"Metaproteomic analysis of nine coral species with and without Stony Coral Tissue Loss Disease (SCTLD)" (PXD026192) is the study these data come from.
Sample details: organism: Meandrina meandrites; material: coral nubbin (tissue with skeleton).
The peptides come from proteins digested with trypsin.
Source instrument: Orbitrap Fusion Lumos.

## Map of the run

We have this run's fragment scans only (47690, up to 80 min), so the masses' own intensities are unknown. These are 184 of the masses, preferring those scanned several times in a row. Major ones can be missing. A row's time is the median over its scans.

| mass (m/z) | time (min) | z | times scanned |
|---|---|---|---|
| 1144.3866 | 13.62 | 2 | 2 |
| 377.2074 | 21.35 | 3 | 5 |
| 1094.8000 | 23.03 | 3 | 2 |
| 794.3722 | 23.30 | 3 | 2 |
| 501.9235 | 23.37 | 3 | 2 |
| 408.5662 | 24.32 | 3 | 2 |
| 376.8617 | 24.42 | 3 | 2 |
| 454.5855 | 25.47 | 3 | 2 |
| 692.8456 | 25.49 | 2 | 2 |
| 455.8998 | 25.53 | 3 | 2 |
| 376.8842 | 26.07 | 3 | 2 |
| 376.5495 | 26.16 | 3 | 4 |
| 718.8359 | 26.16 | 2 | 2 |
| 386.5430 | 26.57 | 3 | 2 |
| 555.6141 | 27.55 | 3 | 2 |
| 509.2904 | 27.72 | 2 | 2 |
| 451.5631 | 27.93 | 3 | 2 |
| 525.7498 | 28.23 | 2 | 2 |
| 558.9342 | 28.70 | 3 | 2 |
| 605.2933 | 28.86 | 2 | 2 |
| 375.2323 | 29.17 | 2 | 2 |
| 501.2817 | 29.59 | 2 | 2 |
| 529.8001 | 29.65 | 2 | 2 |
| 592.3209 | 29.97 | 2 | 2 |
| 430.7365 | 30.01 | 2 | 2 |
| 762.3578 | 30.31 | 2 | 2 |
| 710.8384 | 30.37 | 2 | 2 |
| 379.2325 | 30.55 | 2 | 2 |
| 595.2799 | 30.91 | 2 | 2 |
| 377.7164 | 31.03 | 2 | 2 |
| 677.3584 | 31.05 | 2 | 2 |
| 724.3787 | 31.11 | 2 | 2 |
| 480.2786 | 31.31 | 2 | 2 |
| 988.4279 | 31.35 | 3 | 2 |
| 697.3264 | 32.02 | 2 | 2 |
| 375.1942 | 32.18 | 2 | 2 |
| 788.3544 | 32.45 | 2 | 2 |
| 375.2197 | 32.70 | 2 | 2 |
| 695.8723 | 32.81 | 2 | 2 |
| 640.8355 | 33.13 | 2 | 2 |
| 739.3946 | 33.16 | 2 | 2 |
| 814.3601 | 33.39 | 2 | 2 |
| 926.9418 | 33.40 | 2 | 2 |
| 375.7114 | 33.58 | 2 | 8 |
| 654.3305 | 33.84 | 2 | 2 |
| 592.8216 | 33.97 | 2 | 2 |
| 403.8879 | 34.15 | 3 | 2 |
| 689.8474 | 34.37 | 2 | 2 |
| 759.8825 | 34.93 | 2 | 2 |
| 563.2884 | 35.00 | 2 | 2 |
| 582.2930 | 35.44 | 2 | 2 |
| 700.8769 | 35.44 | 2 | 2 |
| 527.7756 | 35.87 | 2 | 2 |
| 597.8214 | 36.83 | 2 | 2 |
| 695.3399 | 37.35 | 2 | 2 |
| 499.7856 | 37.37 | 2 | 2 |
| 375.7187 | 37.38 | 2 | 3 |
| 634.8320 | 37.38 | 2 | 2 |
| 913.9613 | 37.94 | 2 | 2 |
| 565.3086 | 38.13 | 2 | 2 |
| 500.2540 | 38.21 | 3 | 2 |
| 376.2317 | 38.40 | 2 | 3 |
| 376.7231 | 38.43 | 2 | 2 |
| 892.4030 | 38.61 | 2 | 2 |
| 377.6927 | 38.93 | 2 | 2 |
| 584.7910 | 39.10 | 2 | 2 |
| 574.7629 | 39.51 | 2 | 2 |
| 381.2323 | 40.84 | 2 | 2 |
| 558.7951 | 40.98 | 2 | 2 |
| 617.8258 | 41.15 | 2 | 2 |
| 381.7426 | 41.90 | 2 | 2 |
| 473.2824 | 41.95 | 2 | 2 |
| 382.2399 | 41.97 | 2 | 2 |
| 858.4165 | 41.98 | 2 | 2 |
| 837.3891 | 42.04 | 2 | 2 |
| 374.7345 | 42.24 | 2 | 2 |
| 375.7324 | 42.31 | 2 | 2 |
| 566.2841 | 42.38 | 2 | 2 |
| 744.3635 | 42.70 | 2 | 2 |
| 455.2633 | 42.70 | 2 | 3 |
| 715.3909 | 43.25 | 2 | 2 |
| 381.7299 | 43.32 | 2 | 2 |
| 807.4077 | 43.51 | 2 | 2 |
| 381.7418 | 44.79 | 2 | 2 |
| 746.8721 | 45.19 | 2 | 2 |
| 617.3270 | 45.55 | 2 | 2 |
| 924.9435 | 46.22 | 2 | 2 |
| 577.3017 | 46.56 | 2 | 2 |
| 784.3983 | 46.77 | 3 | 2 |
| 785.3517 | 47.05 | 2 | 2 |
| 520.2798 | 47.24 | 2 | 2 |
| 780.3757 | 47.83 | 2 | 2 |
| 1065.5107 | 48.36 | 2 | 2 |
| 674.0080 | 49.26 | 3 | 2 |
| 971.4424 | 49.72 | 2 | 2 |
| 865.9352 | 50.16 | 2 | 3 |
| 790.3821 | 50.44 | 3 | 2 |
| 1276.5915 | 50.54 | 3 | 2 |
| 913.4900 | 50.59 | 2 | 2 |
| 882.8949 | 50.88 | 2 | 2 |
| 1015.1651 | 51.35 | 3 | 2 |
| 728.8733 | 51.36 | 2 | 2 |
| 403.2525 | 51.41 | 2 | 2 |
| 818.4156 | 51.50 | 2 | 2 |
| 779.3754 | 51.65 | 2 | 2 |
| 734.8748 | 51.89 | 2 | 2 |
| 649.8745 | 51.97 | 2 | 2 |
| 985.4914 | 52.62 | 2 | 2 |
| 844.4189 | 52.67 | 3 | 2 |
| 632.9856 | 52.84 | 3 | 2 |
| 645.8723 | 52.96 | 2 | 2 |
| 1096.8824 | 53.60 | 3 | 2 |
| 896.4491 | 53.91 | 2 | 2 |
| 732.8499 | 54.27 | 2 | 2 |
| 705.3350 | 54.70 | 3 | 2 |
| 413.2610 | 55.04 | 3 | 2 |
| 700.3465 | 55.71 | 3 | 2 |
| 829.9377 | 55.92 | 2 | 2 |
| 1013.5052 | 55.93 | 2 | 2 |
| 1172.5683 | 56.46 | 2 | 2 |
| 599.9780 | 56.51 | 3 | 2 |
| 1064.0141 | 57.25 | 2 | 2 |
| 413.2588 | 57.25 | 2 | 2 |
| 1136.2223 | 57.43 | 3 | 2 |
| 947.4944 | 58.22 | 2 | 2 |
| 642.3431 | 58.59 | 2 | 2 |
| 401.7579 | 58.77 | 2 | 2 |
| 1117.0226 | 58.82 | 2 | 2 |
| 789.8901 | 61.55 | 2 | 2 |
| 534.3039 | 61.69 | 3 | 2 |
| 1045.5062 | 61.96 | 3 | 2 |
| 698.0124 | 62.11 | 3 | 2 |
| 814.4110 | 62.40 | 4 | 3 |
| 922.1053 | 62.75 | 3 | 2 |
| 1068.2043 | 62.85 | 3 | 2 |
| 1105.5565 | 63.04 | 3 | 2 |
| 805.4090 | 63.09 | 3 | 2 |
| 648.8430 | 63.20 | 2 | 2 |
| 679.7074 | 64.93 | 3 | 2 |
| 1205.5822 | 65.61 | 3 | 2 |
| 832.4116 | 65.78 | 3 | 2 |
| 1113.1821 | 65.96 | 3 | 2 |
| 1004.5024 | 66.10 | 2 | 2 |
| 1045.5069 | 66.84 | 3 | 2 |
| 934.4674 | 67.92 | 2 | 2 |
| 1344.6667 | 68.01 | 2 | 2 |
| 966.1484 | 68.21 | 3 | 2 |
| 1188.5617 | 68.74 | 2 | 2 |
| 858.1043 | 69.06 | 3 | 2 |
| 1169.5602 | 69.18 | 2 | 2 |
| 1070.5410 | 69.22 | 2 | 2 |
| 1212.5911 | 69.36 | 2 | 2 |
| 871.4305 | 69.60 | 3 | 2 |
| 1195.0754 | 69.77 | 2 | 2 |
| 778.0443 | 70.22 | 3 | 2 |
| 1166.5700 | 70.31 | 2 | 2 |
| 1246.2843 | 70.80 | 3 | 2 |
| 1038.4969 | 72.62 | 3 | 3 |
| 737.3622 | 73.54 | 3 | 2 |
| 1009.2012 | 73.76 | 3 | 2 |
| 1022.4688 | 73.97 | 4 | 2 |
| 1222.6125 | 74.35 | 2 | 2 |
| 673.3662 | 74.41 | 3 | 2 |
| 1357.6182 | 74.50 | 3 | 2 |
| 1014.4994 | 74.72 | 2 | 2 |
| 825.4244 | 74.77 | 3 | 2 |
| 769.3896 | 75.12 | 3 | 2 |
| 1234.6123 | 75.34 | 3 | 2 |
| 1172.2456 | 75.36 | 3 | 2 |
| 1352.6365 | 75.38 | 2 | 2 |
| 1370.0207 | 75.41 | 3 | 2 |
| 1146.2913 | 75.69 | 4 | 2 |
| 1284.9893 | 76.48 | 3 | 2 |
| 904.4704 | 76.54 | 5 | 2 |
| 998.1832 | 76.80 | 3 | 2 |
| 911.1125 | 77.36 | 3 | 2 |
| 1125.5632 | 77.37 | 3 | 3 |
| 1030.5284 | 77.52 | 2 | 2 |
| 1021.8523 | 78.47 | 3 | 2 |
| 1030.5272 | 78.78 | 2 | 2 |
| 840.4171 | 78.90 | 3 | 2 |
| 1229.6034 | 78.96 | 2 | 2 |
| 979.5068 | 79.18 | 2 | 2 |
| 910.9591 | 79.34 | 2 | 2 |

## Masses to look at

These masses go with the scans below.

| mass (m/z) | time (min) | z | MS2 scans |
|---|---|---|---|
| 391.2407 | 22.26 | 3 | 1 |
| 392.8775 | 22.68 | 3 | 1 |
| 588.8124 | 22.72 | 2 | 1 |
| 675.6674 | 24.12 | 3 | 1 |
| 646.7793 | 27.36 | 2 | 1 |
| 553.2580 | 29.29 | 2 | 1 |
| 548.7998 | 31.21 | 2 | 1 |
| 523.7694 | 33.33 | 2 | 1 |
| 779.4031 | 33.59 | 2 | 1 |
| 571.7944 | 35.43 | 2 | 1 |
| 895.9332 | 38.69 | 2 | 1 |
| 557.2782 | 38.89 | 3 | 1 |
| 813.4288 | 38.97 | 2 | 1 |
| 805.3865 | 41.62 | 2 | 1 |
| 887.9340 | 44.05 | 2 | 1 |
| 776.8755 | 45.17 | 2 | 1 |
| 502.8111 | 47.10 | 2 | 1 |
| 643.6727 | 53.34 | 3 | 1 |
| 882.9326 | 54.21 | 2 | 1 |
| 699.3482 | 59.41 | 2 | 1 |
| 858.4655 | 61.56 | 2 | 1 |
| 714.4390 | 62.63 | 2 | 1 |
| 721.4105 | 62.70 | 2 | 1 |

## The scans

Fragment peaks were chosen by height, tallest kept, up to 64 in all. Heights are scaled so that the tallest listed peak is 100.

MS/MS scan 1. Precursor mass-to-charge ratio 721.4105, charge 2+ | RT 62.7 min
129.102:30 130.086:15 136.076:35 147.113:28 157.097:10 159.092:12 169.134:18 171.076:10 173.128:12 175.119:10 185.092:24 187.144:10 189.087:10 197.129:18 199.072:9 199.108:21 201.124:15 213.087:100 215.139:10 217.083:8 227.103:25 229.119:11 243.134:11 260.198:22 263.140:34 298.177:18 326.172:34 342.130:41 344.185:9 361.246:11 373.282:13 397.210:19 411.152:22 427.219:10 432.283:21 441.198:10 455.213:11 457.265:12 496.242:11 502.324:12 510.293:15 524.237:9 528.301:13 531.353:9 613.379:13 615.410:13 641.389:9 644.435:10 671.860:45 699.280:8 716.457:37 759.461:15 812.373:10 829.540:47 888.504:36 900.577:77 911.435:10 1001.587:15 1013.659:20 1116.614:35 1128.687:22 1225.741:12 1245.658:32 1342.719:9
Peak annotations: nothing assigned
Proposed sequence: unassigned

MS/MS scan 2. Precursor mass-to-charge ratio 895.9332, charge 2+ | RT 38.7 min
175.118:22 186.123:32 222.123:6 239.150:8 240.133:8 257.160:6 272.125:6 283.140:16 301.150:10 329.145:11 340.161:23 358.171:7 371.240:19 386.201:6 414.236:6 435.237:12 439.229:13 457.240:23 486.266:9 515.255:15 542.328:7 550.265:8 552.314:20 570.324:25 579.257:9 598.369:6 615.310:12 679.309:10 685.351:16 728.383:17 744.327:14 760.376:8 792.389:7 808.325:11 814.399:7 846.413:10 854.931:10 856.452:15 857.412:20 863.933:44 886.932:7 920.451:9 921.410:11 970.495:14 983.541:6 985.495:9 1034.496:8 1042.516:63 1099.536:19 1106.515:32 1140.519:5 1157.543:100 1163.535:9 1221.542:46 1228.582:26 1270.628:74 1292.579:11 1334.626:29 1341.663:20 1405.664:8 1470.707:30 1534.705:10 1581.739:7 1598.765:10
Peak annotations:
ion	m/z
p-CH4SO++	863.933
y12-CH4SO	1470.707
y10-CH4SO	1228.582
y1	175.118
y7-CH4SO	857.412
y11-CH4SO	1341.663
y9-CH4SO	1099.536
y4-CH4SO	515.255
y8-CH4SO	970.495
y6-CH4SO	744.327
y10	1292.579
y7	921.410
y6	808.325
y12	1534.705
y13-CH4SO	1598.765
y4	579.257
y9	1163.535
b2-H2O	239.150
b2-NH3	240.133
y8	1034.496
y11	1405.664
p-H2O++	886.932
b2	257.160
b8	983.541
b3	386.201
Proposed sequence: KQELEELLNDQM[+15.9949]ER - 99%

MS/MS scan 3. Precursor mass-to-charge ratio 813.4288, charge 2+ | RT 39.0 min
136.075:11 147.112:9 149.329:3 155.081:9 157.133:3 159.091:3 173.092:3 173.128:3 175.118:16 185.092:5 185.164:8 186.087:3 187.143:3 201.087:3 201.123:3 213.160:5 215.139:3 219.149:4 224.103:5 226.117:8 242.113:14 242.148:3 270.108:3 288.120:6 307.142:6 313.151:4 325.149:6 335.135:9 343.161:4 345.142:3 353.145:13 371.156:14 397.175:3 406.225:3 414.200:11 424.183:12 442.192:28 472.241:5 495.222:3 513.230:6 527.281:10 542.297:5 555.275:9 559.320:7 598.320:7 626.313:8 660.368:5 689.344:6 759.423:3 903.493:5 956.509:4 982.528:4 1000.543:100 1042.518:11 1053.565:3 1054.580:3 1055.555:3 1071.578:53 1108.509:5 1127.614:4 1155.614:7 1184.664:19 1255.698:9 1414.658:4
Peak annotations: nothing assigned
Proposed sequence: no peptide assigned

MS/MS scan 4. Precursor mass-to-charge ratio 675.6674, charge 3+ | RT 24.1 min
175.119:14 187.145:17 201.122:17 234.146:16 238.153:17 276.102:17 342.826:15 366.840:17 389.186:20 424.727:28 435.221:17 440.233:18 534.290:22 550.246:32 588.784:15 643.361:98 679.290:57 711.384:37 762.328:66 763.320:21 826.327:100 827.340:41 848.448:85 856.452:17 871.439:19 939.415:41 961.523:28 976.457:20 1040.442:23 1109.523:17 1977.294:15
Peak annotations:
ion	m/z
y7	826.327
y7-CH4SO	762.328
y6	679.290
y8	939.415
y5	550.246
b9-H2O++	534.290
y9-CH4SO	976.457
y4	435.221
y2	234.146
Proposed sequence: LKKQEEDLTLM[+15.9949]EDSNSK picked at isotope +1 - 99%

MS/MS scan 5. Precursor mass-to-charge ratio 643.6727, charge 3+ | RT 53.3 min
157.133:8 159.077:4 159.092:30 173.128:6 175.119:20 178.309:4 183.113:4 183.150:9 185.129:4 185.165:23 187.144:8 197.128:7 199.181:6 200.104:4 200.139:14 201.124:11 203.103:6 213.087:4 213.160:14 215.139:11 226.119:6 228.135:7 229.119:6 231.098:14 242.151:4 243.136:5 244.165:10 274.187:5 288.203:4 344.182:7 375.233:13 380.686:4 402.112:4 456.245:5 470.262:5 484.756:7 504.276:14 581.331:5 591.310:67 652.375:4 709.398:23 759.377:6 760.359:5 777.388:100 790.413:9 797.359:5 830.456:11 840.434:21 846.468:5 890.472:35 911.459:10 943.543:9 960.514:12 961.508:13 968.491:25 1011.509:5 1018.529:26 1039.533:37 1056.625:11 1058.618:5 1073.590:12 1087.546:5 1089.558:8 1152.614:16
Peak annotations:
ion	m/z
y6	777.388
y5	591.310
b11	1039.533
y7	890.472
Imm-W	159.092
y9	1018.529
b10	968.491
b7	709.398
b8	840.434
y1	175.119
b12	1152.614
internal ET	231.098
y4	504.276
internal NI-CO	200.139
y3	375.233
y8	961.508
internal TV	201.124
internal IA-CO	157.133
y10	1089.558
b10++	484.756
internal NI	228.135
internal ET-CO	203.103
y6-H2O	759.377
internal TV-CO	173.128
b4-NH3++	226.119
y6-NH3	760.359
b9++	456.245
y2	274.187
b5	581.331
internal IA	185.129
internal IAG	242.151
internal TV-H2O	183.113
y6-NH3++	380.686
internal ET-H2O	213.087
internal AGA	200.104
b6	652.375
Proposed sequence: KPQNIAGMAGALWSETVR - 99%

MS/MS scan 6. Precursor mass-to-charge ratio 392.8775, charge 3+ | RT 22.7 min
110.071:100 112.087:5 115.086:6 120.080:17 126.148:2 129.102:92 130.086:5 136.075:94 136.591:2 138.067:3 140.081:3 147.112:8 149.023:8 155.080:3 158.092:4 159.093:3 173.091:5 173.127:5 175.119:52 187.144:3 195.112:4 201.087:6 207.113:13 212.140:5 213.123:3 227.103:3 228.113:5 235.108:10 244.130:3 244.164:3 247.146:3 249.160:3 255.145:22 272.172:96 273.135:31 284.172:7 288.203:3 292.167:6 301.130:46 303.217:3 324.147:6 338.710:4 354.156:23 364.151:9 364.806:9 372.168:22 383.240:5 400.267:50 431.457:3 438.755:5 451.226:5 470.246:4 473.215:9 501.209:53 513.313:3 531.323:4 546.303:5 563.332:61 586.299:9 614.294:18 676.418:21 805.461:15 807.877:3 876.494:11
Peak annotations:
ion	m/z
Imm-H	110.071
y2	272.172
Imm-Y	136.075
y4	563.332
b4	501.209
y1	175.119
y3	400.267
b2	301.130
a2	273.135
b3-H2O	354.156
b3	372.168
y2-NH3	255.145
y5	676.418
b5	614.294
y6	805.461
internal YA-CO	207.113
y7	876.494
internal YA	235.108
a4	473.215
internal YAE	364.151
a5	586.299
internal AE	201.087
internal YK	292.167
y3-NH3	383.240
y7++	438.755
Imm-R-NH3	112.087
y4-NH3	546.303
internal AE-CO	173.091
y5++	338.710
y1-NH3	158.092
y2++	136.591
Proposed sequence: HYAELYKPR - 99%

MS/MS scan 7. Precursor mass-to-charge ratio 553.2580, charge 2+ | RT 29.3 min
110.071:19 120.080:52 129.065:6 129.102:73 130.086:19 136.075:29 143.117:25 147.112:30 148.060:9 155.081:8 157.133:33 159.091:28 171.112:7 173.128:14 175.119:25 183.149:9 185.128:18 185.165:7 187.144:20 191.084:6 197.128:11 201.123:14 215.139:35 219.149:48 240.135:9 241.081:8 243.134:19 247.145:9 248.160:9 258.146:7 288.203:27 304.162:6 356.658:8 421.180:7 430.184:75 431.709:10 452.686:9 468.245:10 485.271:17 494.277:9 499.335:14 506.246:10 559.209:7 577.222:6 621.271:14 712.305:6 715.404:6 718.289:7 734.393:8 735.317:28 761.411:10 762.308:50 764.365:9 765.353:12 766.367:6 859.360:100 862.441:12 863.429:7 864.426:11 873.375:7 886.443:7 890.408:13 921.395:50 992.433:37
Peak annotations:
ion	m/z
y1-H2O	129.102
y7	921.395
y8	992.433
a2	157.133
y1	147.112
y6	735.317
Imm-W	159.091
y1-NH3	130.086
b2	185.128
y5	621.271
y4	506.246
y7-NH3++	452.686
y2	248.160
y6-NH3	718.289
Proposed sequence: IAWNDEETK - 90%

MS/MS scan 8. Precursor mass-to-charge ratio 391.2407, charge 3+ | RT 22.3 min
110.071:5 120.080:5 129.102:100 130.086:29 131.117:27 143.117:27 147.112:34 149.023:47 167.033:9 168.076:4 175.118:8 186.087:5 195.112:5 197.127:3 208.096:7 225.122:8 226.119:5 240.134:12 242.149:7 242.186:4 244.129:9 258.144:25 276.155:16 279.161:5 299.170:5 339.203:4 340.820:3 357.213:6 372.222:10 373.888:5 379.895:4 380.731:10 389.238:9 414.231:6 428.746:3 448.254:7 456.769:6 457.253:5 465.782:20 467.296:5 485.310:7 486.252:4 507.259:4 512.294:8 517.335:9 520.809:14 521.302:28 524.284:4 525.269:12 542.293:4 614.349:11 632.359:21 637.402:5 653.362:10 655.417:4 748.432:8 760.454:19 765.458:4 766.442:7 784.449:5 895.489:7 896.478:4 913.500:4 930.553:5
Peak annotations:
ion	m/z
y1-H2O	129.102
y1	147.112
y1-NH3	130.086
y9-NH3++	521.302
y2-H2O	258.144
y5	632.359
y8++	465.782
y6	760.454
y2	276.155
y9-H2O++	520.809
y5-H2O	614.349
y6-NH3++	372.222
y6++	380.731
internal KD	244.129
y4	517.335
y3	389.238
b2-NH3	225.122
internal LKDK	485.310
b7-NH3	766.442
b2	242.149
internal LKD	357.213
internal GLKD	414.231
y8	930.553
b3	299.170
internal QG	186.087
internal LK	242.186
internal DKIE	486.252
b7-H2O	765.458
Proposed sequence: LQGLKDKIEK - 99%

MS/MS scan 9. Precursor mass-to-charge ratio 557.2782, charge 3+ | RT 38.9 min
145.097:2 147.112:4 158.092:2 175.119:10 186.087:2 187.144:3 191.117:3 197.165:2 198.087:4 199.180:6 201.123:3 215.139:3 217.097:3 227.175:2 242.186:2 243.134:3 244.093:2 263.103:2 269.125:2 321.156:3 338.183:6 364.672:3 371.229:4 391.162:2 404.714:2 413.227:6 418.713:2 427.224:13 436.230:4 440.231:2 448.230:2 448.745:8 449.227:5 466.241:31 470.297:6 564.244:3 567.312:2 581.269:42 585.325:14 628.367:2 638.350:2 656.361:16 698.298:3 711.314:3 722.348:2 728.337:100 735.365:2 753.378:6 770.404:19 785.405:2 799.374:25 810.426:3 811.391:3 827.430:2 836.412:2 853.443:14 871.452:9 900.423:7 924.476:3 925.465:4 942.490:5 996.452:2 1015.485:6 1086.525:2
Peak annotations:
ion	m/z
y5	728.337
y4	581.269
y3	466.241
y6	799.374
b7	770.404
b6	656.361
b8-H2O	853.443
b5	585.325
b8-H2O++	427.224
y1	175.119
b8	871.452
y7	900.423
b7-NH3	753.378
y2	338.183
b4	470.297
b9	942.490
b8++	436.230
b3	371.229
b9-NH3	925.465
y4-NH3	564.244
y2-NH3	321.156
y5-NH3	711.314
internal LE	243.134
y5++	364.672
internal LE-CO	215.139
b9-H2O	924.476
b2	242.186
internal FD	263.103
y8-H2O	996.452
y1-NH3	158.092
a6	628.367
internal DQ	244.093
internal FDQ	391.162
b5-H2O	567.312
y3-H2O	448.230
b6-H2O	638.350
internal AN	186.087
Proposed sequence: KLEVDANTAFDQYR - 99%

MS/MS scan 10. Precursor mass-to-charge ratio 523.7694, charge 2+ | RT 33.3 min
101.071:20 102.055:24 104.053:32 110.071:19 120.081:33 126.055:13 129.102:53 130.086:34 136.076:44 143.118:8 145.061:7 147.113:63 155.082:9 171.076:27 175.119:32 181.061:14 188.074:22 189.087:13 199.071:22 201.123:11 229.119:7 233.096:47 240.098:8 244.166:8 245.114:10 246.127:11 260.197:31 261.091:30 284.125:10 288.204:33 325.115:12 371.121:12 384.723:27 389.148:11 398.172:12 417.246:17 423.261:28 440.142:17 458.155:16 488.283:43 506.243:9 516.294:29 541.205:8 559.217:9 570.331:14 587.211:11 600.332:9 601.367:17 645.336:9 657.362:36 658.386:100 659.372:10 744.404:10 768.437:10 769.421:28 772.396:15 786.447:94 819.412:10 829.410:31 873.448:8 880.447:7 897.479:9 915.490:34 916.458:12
Peak annotations:
ion	m/z
y6	658.386
y7	786.447
a2	233.096
y4	488.283
y8	915.490
y2	288.204
y1	175.119
Imm-M	104.053
b2	261.091
y7-NH3	769.421
y7-H2O++	384.723
Imm-E	102.055
Imm-Q	101.071
y3	417.246
y5	601.367
b3	389.148
y7-H2O	768.437
y8-H2O	897.479
Proposed sequence: MEQGLAELR - 99%

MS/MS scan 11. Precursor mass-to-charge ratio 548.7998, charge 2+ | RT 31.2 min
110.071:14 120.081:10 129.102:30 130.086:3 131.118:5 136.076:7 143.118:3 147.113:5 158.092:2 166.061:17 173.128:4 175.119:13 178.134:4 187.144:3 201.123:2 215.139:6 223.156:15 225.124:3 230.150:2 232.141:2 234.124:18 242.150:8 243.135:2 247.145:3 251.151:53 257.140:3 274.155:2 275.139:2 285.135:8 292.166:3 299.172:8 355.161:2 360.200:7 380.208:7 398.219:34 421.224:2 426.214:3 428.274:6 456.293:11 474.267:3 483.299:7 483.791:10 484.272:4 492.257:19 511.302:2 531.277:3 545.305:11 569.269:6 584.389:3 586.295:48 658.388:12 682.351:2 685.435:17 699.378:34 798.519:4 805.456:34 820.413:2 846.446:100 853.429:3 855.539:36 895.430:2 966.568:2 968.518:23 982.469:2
Peak annotations:
ion	m/z
y7	846.446
b2	251.151
y5	586.295
b3	398.219
y6	699.378
y8++	492.257
a2	223.156
Imm-H	110.071
y1	175.119
Imm-F	120.081
y5-NH3++	285.135
b3-H2O	380.208
y3	360.200
y5-NH3	569.269
y1-NH3	158.092
internal PEQ	355.161
b4	511.302
y6-NH3	682.351
y2	232.141
Proposed sequence: LHFLPEQGR - 99%

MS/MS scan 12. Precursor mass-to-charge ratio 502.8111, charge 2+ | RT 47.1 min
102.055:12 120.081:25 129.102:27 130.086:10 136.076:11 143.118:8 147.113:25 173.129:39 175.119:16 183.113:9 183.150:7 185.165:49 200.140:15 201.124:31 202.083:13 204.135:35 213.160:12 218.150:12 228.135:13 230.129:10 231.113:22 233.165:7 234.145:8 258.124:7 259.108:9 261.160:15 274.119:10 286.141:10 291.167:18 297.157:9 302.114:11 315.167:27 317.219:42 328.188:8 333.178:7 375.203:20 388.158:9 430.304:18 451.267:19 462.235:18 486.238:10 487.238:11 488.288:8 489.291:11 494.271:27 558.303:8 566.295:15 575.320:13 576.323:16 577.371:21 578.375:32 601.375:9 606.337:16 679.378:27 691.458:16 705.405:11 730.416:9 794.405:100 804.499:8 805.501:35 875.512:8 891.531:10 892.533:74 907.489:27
Peak annotations:
ion	m/z
y3	317.219
a2	173.129
y2	204.135
b2	201.124
y1-H2O	129.102
b3	315.167
y1	147.113
Imm-F	120.081
y5	577.371
internal NIF	375.203
internal SNIF	462.235
y4	430.304
b5	575.320
y8	891.531
y1-NH3	130.086
b2-H2O	183.113
b3-H2O	297.157
y7	804.499
internal NIFI	488.288
Proposed sequence: ISNIFIIGK - 99%

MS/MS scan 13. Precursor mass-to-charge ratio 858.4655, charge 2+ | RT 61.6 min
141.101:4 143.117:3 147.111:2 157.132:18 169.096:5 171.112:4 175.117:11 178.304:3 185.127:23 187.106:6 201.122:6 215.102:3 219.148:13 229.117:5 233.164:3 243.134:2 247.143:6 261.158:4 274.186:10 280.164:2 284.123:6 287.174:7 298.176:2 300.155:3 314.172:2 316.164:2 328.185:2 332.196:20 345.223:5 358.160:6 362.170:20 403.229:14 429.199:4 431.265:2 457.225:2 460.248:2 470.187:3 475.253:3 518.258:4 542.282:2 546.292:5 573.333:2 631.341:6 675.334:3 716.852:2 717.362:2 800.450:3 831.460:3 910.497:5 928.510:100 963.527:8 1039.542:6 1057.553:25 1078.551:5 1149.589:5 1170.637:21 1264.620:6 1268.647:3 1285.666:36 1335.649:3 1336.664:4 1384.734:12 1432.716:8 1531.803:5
Peak annotations:
ion	m/z
y8	928.510
y11	1285.666
y9	1057.553
b2	185.127
y10	1170.637
b3	332.196
internal FVD	362.170
a2	157.132
internal FV-CO	219.148
y12	1384.734
y1	175.117
y5	631.341
internal FV	247.143
internal DLE	358.160
internal VD-CO	187.106
internal TV	201.122
y9-H2O	1039.542
internal DL	229.117
b5	546.292
y13	1531.803
y8-H2O	910.497
internal IF	261.158
y7	831.460
internal IFVD	475.253
internal VD	215.102
y11-NH3	1268.647
internal IF-CO	233.164
internal PTV-H2O	280.164
internal LE	243.134
internal VVD	314.172
b4	431.265
internal PTV	298.176
internal VDL	328.185
Proposed sequence: AIFVDLEPTVVDEIR - 99%
Apparently also in the isolation window: GLLPADADYNLLDVAR, charge 2, m/z 858.45; its peaks: b2 171.112, y3 345.223, y4 460.248, y5 573.333, y8 963.527, y9 1078.551, y10 1149.589, y11 1264.620, y12 1335.649, y13 1432.716

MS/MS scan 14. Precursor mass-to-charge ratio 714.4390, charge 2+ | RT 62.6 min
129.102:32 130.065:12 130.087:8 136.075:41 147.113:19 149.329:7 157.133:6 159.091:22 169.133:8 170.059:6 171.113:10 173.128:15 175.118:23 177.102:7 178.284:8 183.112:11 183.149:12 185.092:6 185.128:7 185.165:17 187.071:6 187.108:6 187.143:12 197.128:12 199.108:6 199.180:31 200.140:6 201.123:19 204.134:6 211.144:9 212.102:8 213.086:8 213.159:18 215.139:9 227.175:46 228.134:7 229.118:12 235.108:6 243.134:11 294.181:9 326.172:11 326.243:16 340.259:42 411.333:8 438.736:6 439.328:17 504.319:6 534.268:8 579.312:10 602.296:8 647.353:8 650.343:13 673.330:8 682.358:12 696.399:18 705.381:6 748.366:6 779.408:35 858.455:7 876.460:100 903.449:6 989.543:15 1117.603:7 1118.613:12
Peak annotations:
ion	m/z
y8	876.460
b2	227.175
b3	340.259
Imm-Y	136.075
y7	779.408
y1-H2O	129.102
a2	199.180
y1	147.113
internal LV	213.159
b4	439.328
internal LV-CO	185.165
internal ILV	326.243
y9	989.543
y6	682.358
internal IP-CO	183.149
internal IP	211.144
y1-NH3	130.087
internal PPPFYA	673.330
a4	411.333
internal PPPFY	602.296
y2-NH3	187.108
y8++	438.736
y2	204.134
internal YA	235.108
Proposed sequence: IILVIPPPFYAGK - 99%

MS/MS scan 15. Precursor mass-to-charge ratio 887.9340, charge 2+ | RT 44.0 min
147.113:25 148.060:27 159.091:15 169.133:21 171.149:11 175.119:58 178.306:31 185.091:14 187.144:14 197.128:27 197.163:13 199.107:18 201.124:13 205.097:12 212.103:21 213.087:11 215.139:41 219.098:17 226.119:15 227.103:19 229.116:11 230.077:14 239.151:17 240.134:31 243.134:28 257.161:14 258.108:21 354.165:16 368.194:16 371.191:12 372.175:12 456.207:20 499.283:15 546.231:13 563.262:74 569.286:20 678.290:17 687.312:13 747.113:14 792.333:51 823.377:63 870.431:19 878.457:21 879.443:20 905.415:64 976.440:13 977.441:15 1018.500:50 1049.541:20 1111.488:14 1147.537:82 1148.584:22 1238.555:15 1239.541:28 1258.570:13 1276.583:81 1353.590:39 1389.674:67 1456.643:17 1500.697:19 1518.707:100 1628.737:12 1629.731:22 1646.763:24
Against scan 2, the neutral mass is about 16.00 Da lighter. The peaks in common include that scan's b2 and y1. Shifted by that mass: scan 2's y4 to 563.262, y6 to 792.333, y7 to 905.415, y8 to 1018.500, y9 to 1147.537.
Peak annotations:
ion	m/z
y12	1518.707
y9	1147.537
y10	1276.583
y4	563.262
y11	1389.674
y7	905.415
y1	175.119
y6	792.333
y8	1018.500
internal EL-CO	215.139
b2-NH3	240.134
internal EL	243.134
y13	1646.763
y13-NH3	1629.731
internal QE	258.108
y12-H2O	1500.697
b2-H2O	239.151
y5	678.290
b3-H2O	368.194
internal ELE-H2O	354.165
b4	499.283
b2	257.161
internal ND	230.077
y10-H2O	1258.570
y4-NH3	546.231
internal ELE	372.175
internal QEL	371.191
y13-H2O	1628.737
Proposed sequence: KQELEELLNDQMER - 99%

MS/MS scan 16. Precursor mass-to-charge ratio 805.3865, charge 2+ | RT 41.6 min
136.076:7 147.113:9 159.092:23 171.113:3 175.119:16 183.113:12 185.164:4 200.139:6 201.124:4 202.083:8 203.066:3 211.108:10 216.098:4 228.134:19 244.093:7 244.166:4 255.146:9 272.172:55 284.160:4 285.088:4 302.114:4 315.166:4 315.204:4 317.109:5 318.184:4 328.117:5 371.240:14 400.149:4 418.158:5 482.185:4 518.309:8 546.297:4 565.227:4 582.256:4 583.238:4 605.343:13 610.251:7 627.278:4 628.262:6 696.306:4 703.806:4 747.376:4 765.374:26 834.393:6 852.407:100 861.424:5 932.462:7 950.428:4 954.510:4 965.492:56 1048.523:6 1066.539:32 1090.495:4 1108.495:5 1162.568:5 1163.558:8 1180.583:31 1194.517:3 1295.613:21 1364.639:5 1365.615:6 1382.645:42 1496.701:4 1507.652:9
Peak annotations:
ion	m/z
y7	852.407
y8	965.492
y2	272.172
y12	1382.645
y9	1066.539
y10	1180.583
y6	765.374
y11	1295.613
b2	228.134
y1	175.119
y3	371.240
y5	605.343
internal LS-H2O	183.113
b2-NH3	211.108
y2-NH3	255.146
internal NS	202.083
y4	518.309
y10-NH3	1163.558
a2	200.139
b6-NH3	628.262
y12-NH3	1365.615
y9-H2O	1048.523
y7-H2O	834.393
y10-H2O	1162.568
y12-H2O	1364.639
internal SDNT	418.158
internal NSD	317.109
y13	1496.701
internal LS	201.124
internal NT	216.098
b3	315.166
b6-H2O	627.278
internal SD	203.066
Proposed sequence: LNSDNTLSC[+57.0215]SFVPR - 99%

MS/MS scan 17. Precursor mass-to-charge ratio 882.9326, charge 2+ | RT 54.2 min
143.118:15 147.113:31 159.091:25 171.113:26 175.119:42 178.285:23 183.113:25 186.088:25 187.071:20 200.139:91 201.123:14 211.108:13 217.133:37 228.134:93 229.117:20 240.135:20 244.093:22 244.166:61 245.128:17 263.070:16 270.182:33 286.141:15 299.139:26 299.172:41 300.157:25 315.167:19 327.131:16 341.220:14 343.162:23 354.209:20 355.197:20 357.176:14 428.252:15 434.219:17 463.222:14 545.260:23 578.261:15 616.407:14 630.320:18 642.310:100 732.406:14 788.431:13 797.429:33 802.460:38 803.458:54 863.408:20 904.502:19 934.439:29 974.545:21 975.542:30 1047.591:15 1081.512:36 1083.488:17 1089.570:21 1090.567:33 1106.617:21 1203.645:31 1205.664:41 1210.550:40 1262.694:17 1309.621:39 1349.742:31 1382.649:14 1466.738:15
Peak annotations:
ion	m/z
y1	175.119
y10	1210.550
y11	1309.621
y9	1081.512
y8	934.439
b2	171.113
b3	300.157
y7	863.408
y3	434.219
a2	143.118
b4	357.176
Proposed sequence: IGEGVVEFASLNDMQR - 99%

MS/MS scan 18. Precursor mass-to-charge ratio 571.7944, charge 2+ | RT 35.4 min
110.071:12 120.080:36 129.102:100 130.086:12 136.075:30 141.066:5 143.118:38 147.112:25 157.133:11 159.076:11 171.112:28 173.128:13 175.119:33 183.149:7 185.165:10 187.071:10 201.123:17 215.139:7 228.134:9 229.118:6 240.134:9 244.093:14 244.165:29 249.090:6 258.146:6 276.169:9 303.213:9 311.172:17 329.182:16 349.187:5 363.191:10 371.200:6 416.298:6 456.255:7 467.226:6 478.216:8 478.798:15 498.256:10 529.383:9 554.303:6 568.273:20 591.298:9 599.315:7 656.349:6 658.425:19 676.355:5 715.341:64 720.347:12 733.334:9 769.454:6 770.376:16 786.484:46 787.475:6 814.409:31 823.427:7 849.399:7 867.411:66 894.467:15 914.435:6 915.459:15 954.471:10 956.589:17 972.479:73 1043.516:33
Peak annotations:
ion	m/z
y8	972.479
y5	715.341
a2	143.118
Imm-F	120.080
y1	175.119
y9	1043.516
y6	814.409
Imm-Y	136.075
b2	171.112
y4	568.273
b4-H2O	311.172
internal TV	201.123
b4	329.182
y7	915.459
internal TV-CO	173.128
internal GT	159.076
y8-H2O	954.471
internal GTV-H2O	240.134
b3	228.134
internal GTV	258.146
y3	467.226
internal GT-H2O	141.066
Proposed sequence: VAGTVFTYER - 99%

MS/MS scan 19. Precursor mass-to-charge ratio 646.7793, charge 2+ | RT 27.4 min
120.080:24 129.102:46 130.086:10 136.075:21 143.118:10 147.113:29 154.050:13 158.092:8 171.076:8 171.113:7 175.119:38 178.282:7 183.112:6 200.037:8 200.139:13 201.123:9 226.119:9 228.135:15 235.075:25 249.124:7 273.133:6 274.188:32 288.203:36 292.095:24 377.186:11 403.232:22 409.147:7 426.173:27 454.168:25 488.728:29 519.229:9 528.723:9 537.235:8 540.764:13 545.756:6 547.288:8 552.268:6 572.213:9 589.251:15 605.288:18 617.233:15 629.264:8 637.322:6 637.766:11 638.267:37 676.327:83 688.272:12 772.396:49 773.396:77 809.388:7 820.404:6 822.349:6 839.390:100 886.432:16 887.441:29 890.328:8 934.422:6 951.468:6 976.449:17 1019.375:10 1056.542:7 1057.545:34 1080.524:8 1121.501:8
Peak annotations:
ion	m/z
y7	839.390
y6	676.327
y1	175.119
p-NH3++	638.267
y2	274.188
y8++	488.728
a4	426.173
b4	454.168
y3	403.232
Imm-Y	136.075
y5	605.288
y8	976.449
b5	617.233
b6	688.272
p-H2O++	637.766
b9	1019.375
b8	890.328
y9-NH3++	537.235
y1-NH3	158.092
y9++	545.756
Proposed sequence: DSNHYASDEVR - 99%

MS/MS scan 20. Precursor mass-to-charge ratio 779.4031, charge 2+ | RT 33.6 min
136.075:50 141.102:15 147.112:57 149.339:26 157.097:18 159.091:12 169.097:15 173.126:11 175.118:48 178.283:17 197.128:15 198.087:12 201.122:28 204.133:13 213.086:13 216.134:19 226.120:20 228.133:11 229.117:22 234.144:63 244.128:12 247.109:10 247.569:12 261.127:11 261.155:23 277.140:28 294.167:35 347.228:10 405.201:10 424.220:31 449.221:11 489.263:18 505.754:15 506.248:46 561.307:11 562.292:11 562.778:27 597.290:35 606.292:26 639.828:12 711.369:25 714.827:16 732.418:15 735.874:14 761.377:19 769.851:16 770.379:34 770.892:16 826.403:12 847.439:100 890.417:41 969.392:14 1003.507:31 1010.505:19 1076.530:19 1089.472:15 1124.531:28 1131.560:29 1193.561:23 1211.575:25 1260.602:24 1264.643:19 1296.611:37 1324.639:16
Peak annotations:
ion	m/z
b7	847.439
y2	234.144
y1	147.112
Imm-Y	136.075
b4	506.248
b10-H2O++	597.290
b2	294.167
b7++	424.220
b2-NH3	277.140
internal SL	201.122
b9	1124.531
b9++	562.778
b10++	606.292
y6	711.369
b10	1211.575
b10-H2O	1193.561
internal DL	229.117
b8	1010.505
y11	1264.643
y2-H2O	216.134
p-NH3++	770.892
b11	1324.639
b8++	505.754
b6	732.418
internal PD	213.086
y7	826.403
internal SL-CO	173.126
y3	347.228
Proposed sequence: HRPDLIDYNSLSK - 99%

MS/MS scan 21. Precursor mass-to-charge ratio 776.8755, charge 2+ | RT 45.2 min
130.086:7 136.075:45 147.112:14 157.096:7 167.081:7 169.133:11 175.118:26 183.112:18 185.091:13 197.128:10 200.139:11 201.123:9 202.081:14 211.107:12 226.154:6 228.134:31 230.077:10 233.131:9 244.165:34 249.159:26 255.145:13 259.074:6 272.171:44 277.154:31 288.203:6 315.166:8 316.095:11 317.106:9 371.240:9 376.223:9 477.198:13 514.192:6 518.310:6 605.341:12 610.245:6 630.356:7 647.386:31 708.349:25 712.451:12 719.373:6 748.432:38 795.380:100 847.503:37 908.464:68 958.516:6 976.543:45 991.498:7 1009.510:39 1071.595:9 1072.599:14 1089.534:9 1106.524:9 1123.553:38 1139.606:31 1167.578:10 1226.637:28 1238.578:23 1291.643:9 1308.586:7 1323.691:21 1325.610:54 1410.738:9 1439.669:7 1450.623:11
Against scan 16, the neutral mass is about 57.02 Da lighter. Shared peaks include scan 16's b2, b3, y1, y2, y3, y4 and y5. Shifted by that mass: that scan's y6 to 708.349, y7 to 795.380, y8 to 908.464, y9 to 1009.510, y10 to 1123.553.
Peak annotations:
ion	m/z
y7	795.380
y8	908.464
y12	1325.610
y2	272.171
y9	1009.510
y10	1123.553
b2	228.134
y1	175.118
y6	708.349
y11	1238.578
internal LS-H2O	183.112
internal NS	202.081
y2-NH3	255.145
b2-NH3	211.107
y5	605.341
a2	200.139
internal VP-CO	169.133
internal DN	230.077
internal VP	197.128
internal LS	201.123
internal NSD	317.106
y10-NH3	1106.524
y3	371.240
b3	315.166
y9-H2O	991.498
y12-NH3	1308.586
y4	518.310
Proposed sequence: LNSDNTLSCSFVPR - 99%

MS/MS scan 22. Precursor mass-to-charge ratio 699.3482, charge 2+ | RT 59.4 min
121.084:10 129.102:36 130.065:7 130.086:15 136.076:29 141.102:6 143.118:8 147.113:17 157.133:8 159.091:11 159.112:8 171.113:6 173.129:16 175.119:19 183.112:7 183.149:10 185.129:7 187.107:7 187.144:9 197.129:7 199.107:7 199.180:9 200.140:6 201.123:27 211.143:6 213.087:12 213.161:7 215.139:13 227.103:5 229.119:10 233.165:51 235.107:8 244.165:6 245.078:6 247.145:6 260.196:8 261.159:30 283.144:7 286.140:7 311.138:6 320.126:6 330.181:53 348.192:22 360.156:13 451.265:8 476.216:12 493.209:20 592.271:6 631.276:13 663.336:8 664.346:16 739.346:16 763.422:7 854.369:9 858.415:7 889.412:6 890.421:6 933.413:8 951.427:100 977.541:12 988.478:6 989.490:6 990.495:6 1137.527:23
Peak annotations: nothing assigned
Proposed sequence: no reliable match

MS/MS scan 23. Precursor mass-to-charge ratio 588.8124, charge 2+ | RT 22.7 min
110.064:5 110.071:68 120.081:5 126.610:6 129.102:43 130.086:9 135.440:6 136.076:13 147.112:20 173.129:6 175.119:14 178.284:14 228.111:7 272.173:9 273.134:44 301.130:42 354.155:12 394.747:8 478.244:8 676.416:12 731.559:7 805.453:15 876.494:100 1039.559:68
Same neutral mass as scan 6, at another charge and at about the same time. The peaks in common include scan 6's b2, y1, y2, y5, y6 and y7.
Peak annotations:
ion	m/z
y7	876.494
Imm-H	110.071
y8	1039.559
a2	273.134
b2	301.130
y6	805.453
y1	175.119
Imm-Y	136.076
y5	676.416
b3-H2O	354.155
y2	272.173
Proposed sequence: HYAELYKPR - 99%

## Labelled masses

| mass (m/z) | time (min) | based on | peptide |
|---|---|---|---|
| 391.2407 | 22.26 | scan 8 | LQGLKDKIEK |
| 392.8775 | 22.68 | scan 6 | HYAELYKPR |
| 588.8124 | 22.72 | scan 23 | HYAELYKPR |
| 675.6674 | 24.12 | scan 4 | LKKQEEDLTLM[+15.9949]EDSNSK picked at isotope +1 |
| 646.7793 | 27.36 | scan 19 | DSNHYASDEVR |
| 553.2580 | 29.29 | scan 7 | IAWNDEETK |
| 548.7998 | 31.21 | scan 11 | LHFLPEQGR |
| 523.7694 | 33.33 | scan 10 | MEQGLAELR |
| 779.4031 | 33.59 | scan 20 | HRPDLIDYNSLSK |
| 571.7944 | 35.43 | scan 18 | VAGTVFTYER |
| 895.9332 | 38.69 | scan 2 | KQELEELLNDQM[+15.9949]ER |
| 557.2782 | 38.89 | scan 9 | KLEVDANTAFDQYR |
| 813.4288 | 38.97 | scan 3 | unknown |
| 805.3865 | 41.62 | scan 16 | LNSDNTLSC[+57.0215]SFVPR |
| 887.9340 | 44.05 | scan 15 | KQELEELLNDQMER |
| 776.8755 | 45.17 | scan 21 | LNSDNTLSCSFVPR |
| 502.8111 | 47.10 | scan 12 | ISNIFIIGK |
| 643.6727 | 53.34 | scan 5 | KPQNIAGMAGALWSETVR |
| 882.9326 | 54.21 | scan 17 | IGEGVVEFASLNDMQR |
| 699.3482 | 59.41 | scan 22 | unknown |
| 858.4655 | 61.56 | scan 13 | AIFVDLEPTVVDEIR |
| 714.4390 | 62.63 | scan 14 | IILVIPPPFYAGK |
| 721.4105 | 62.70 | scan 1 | unknown |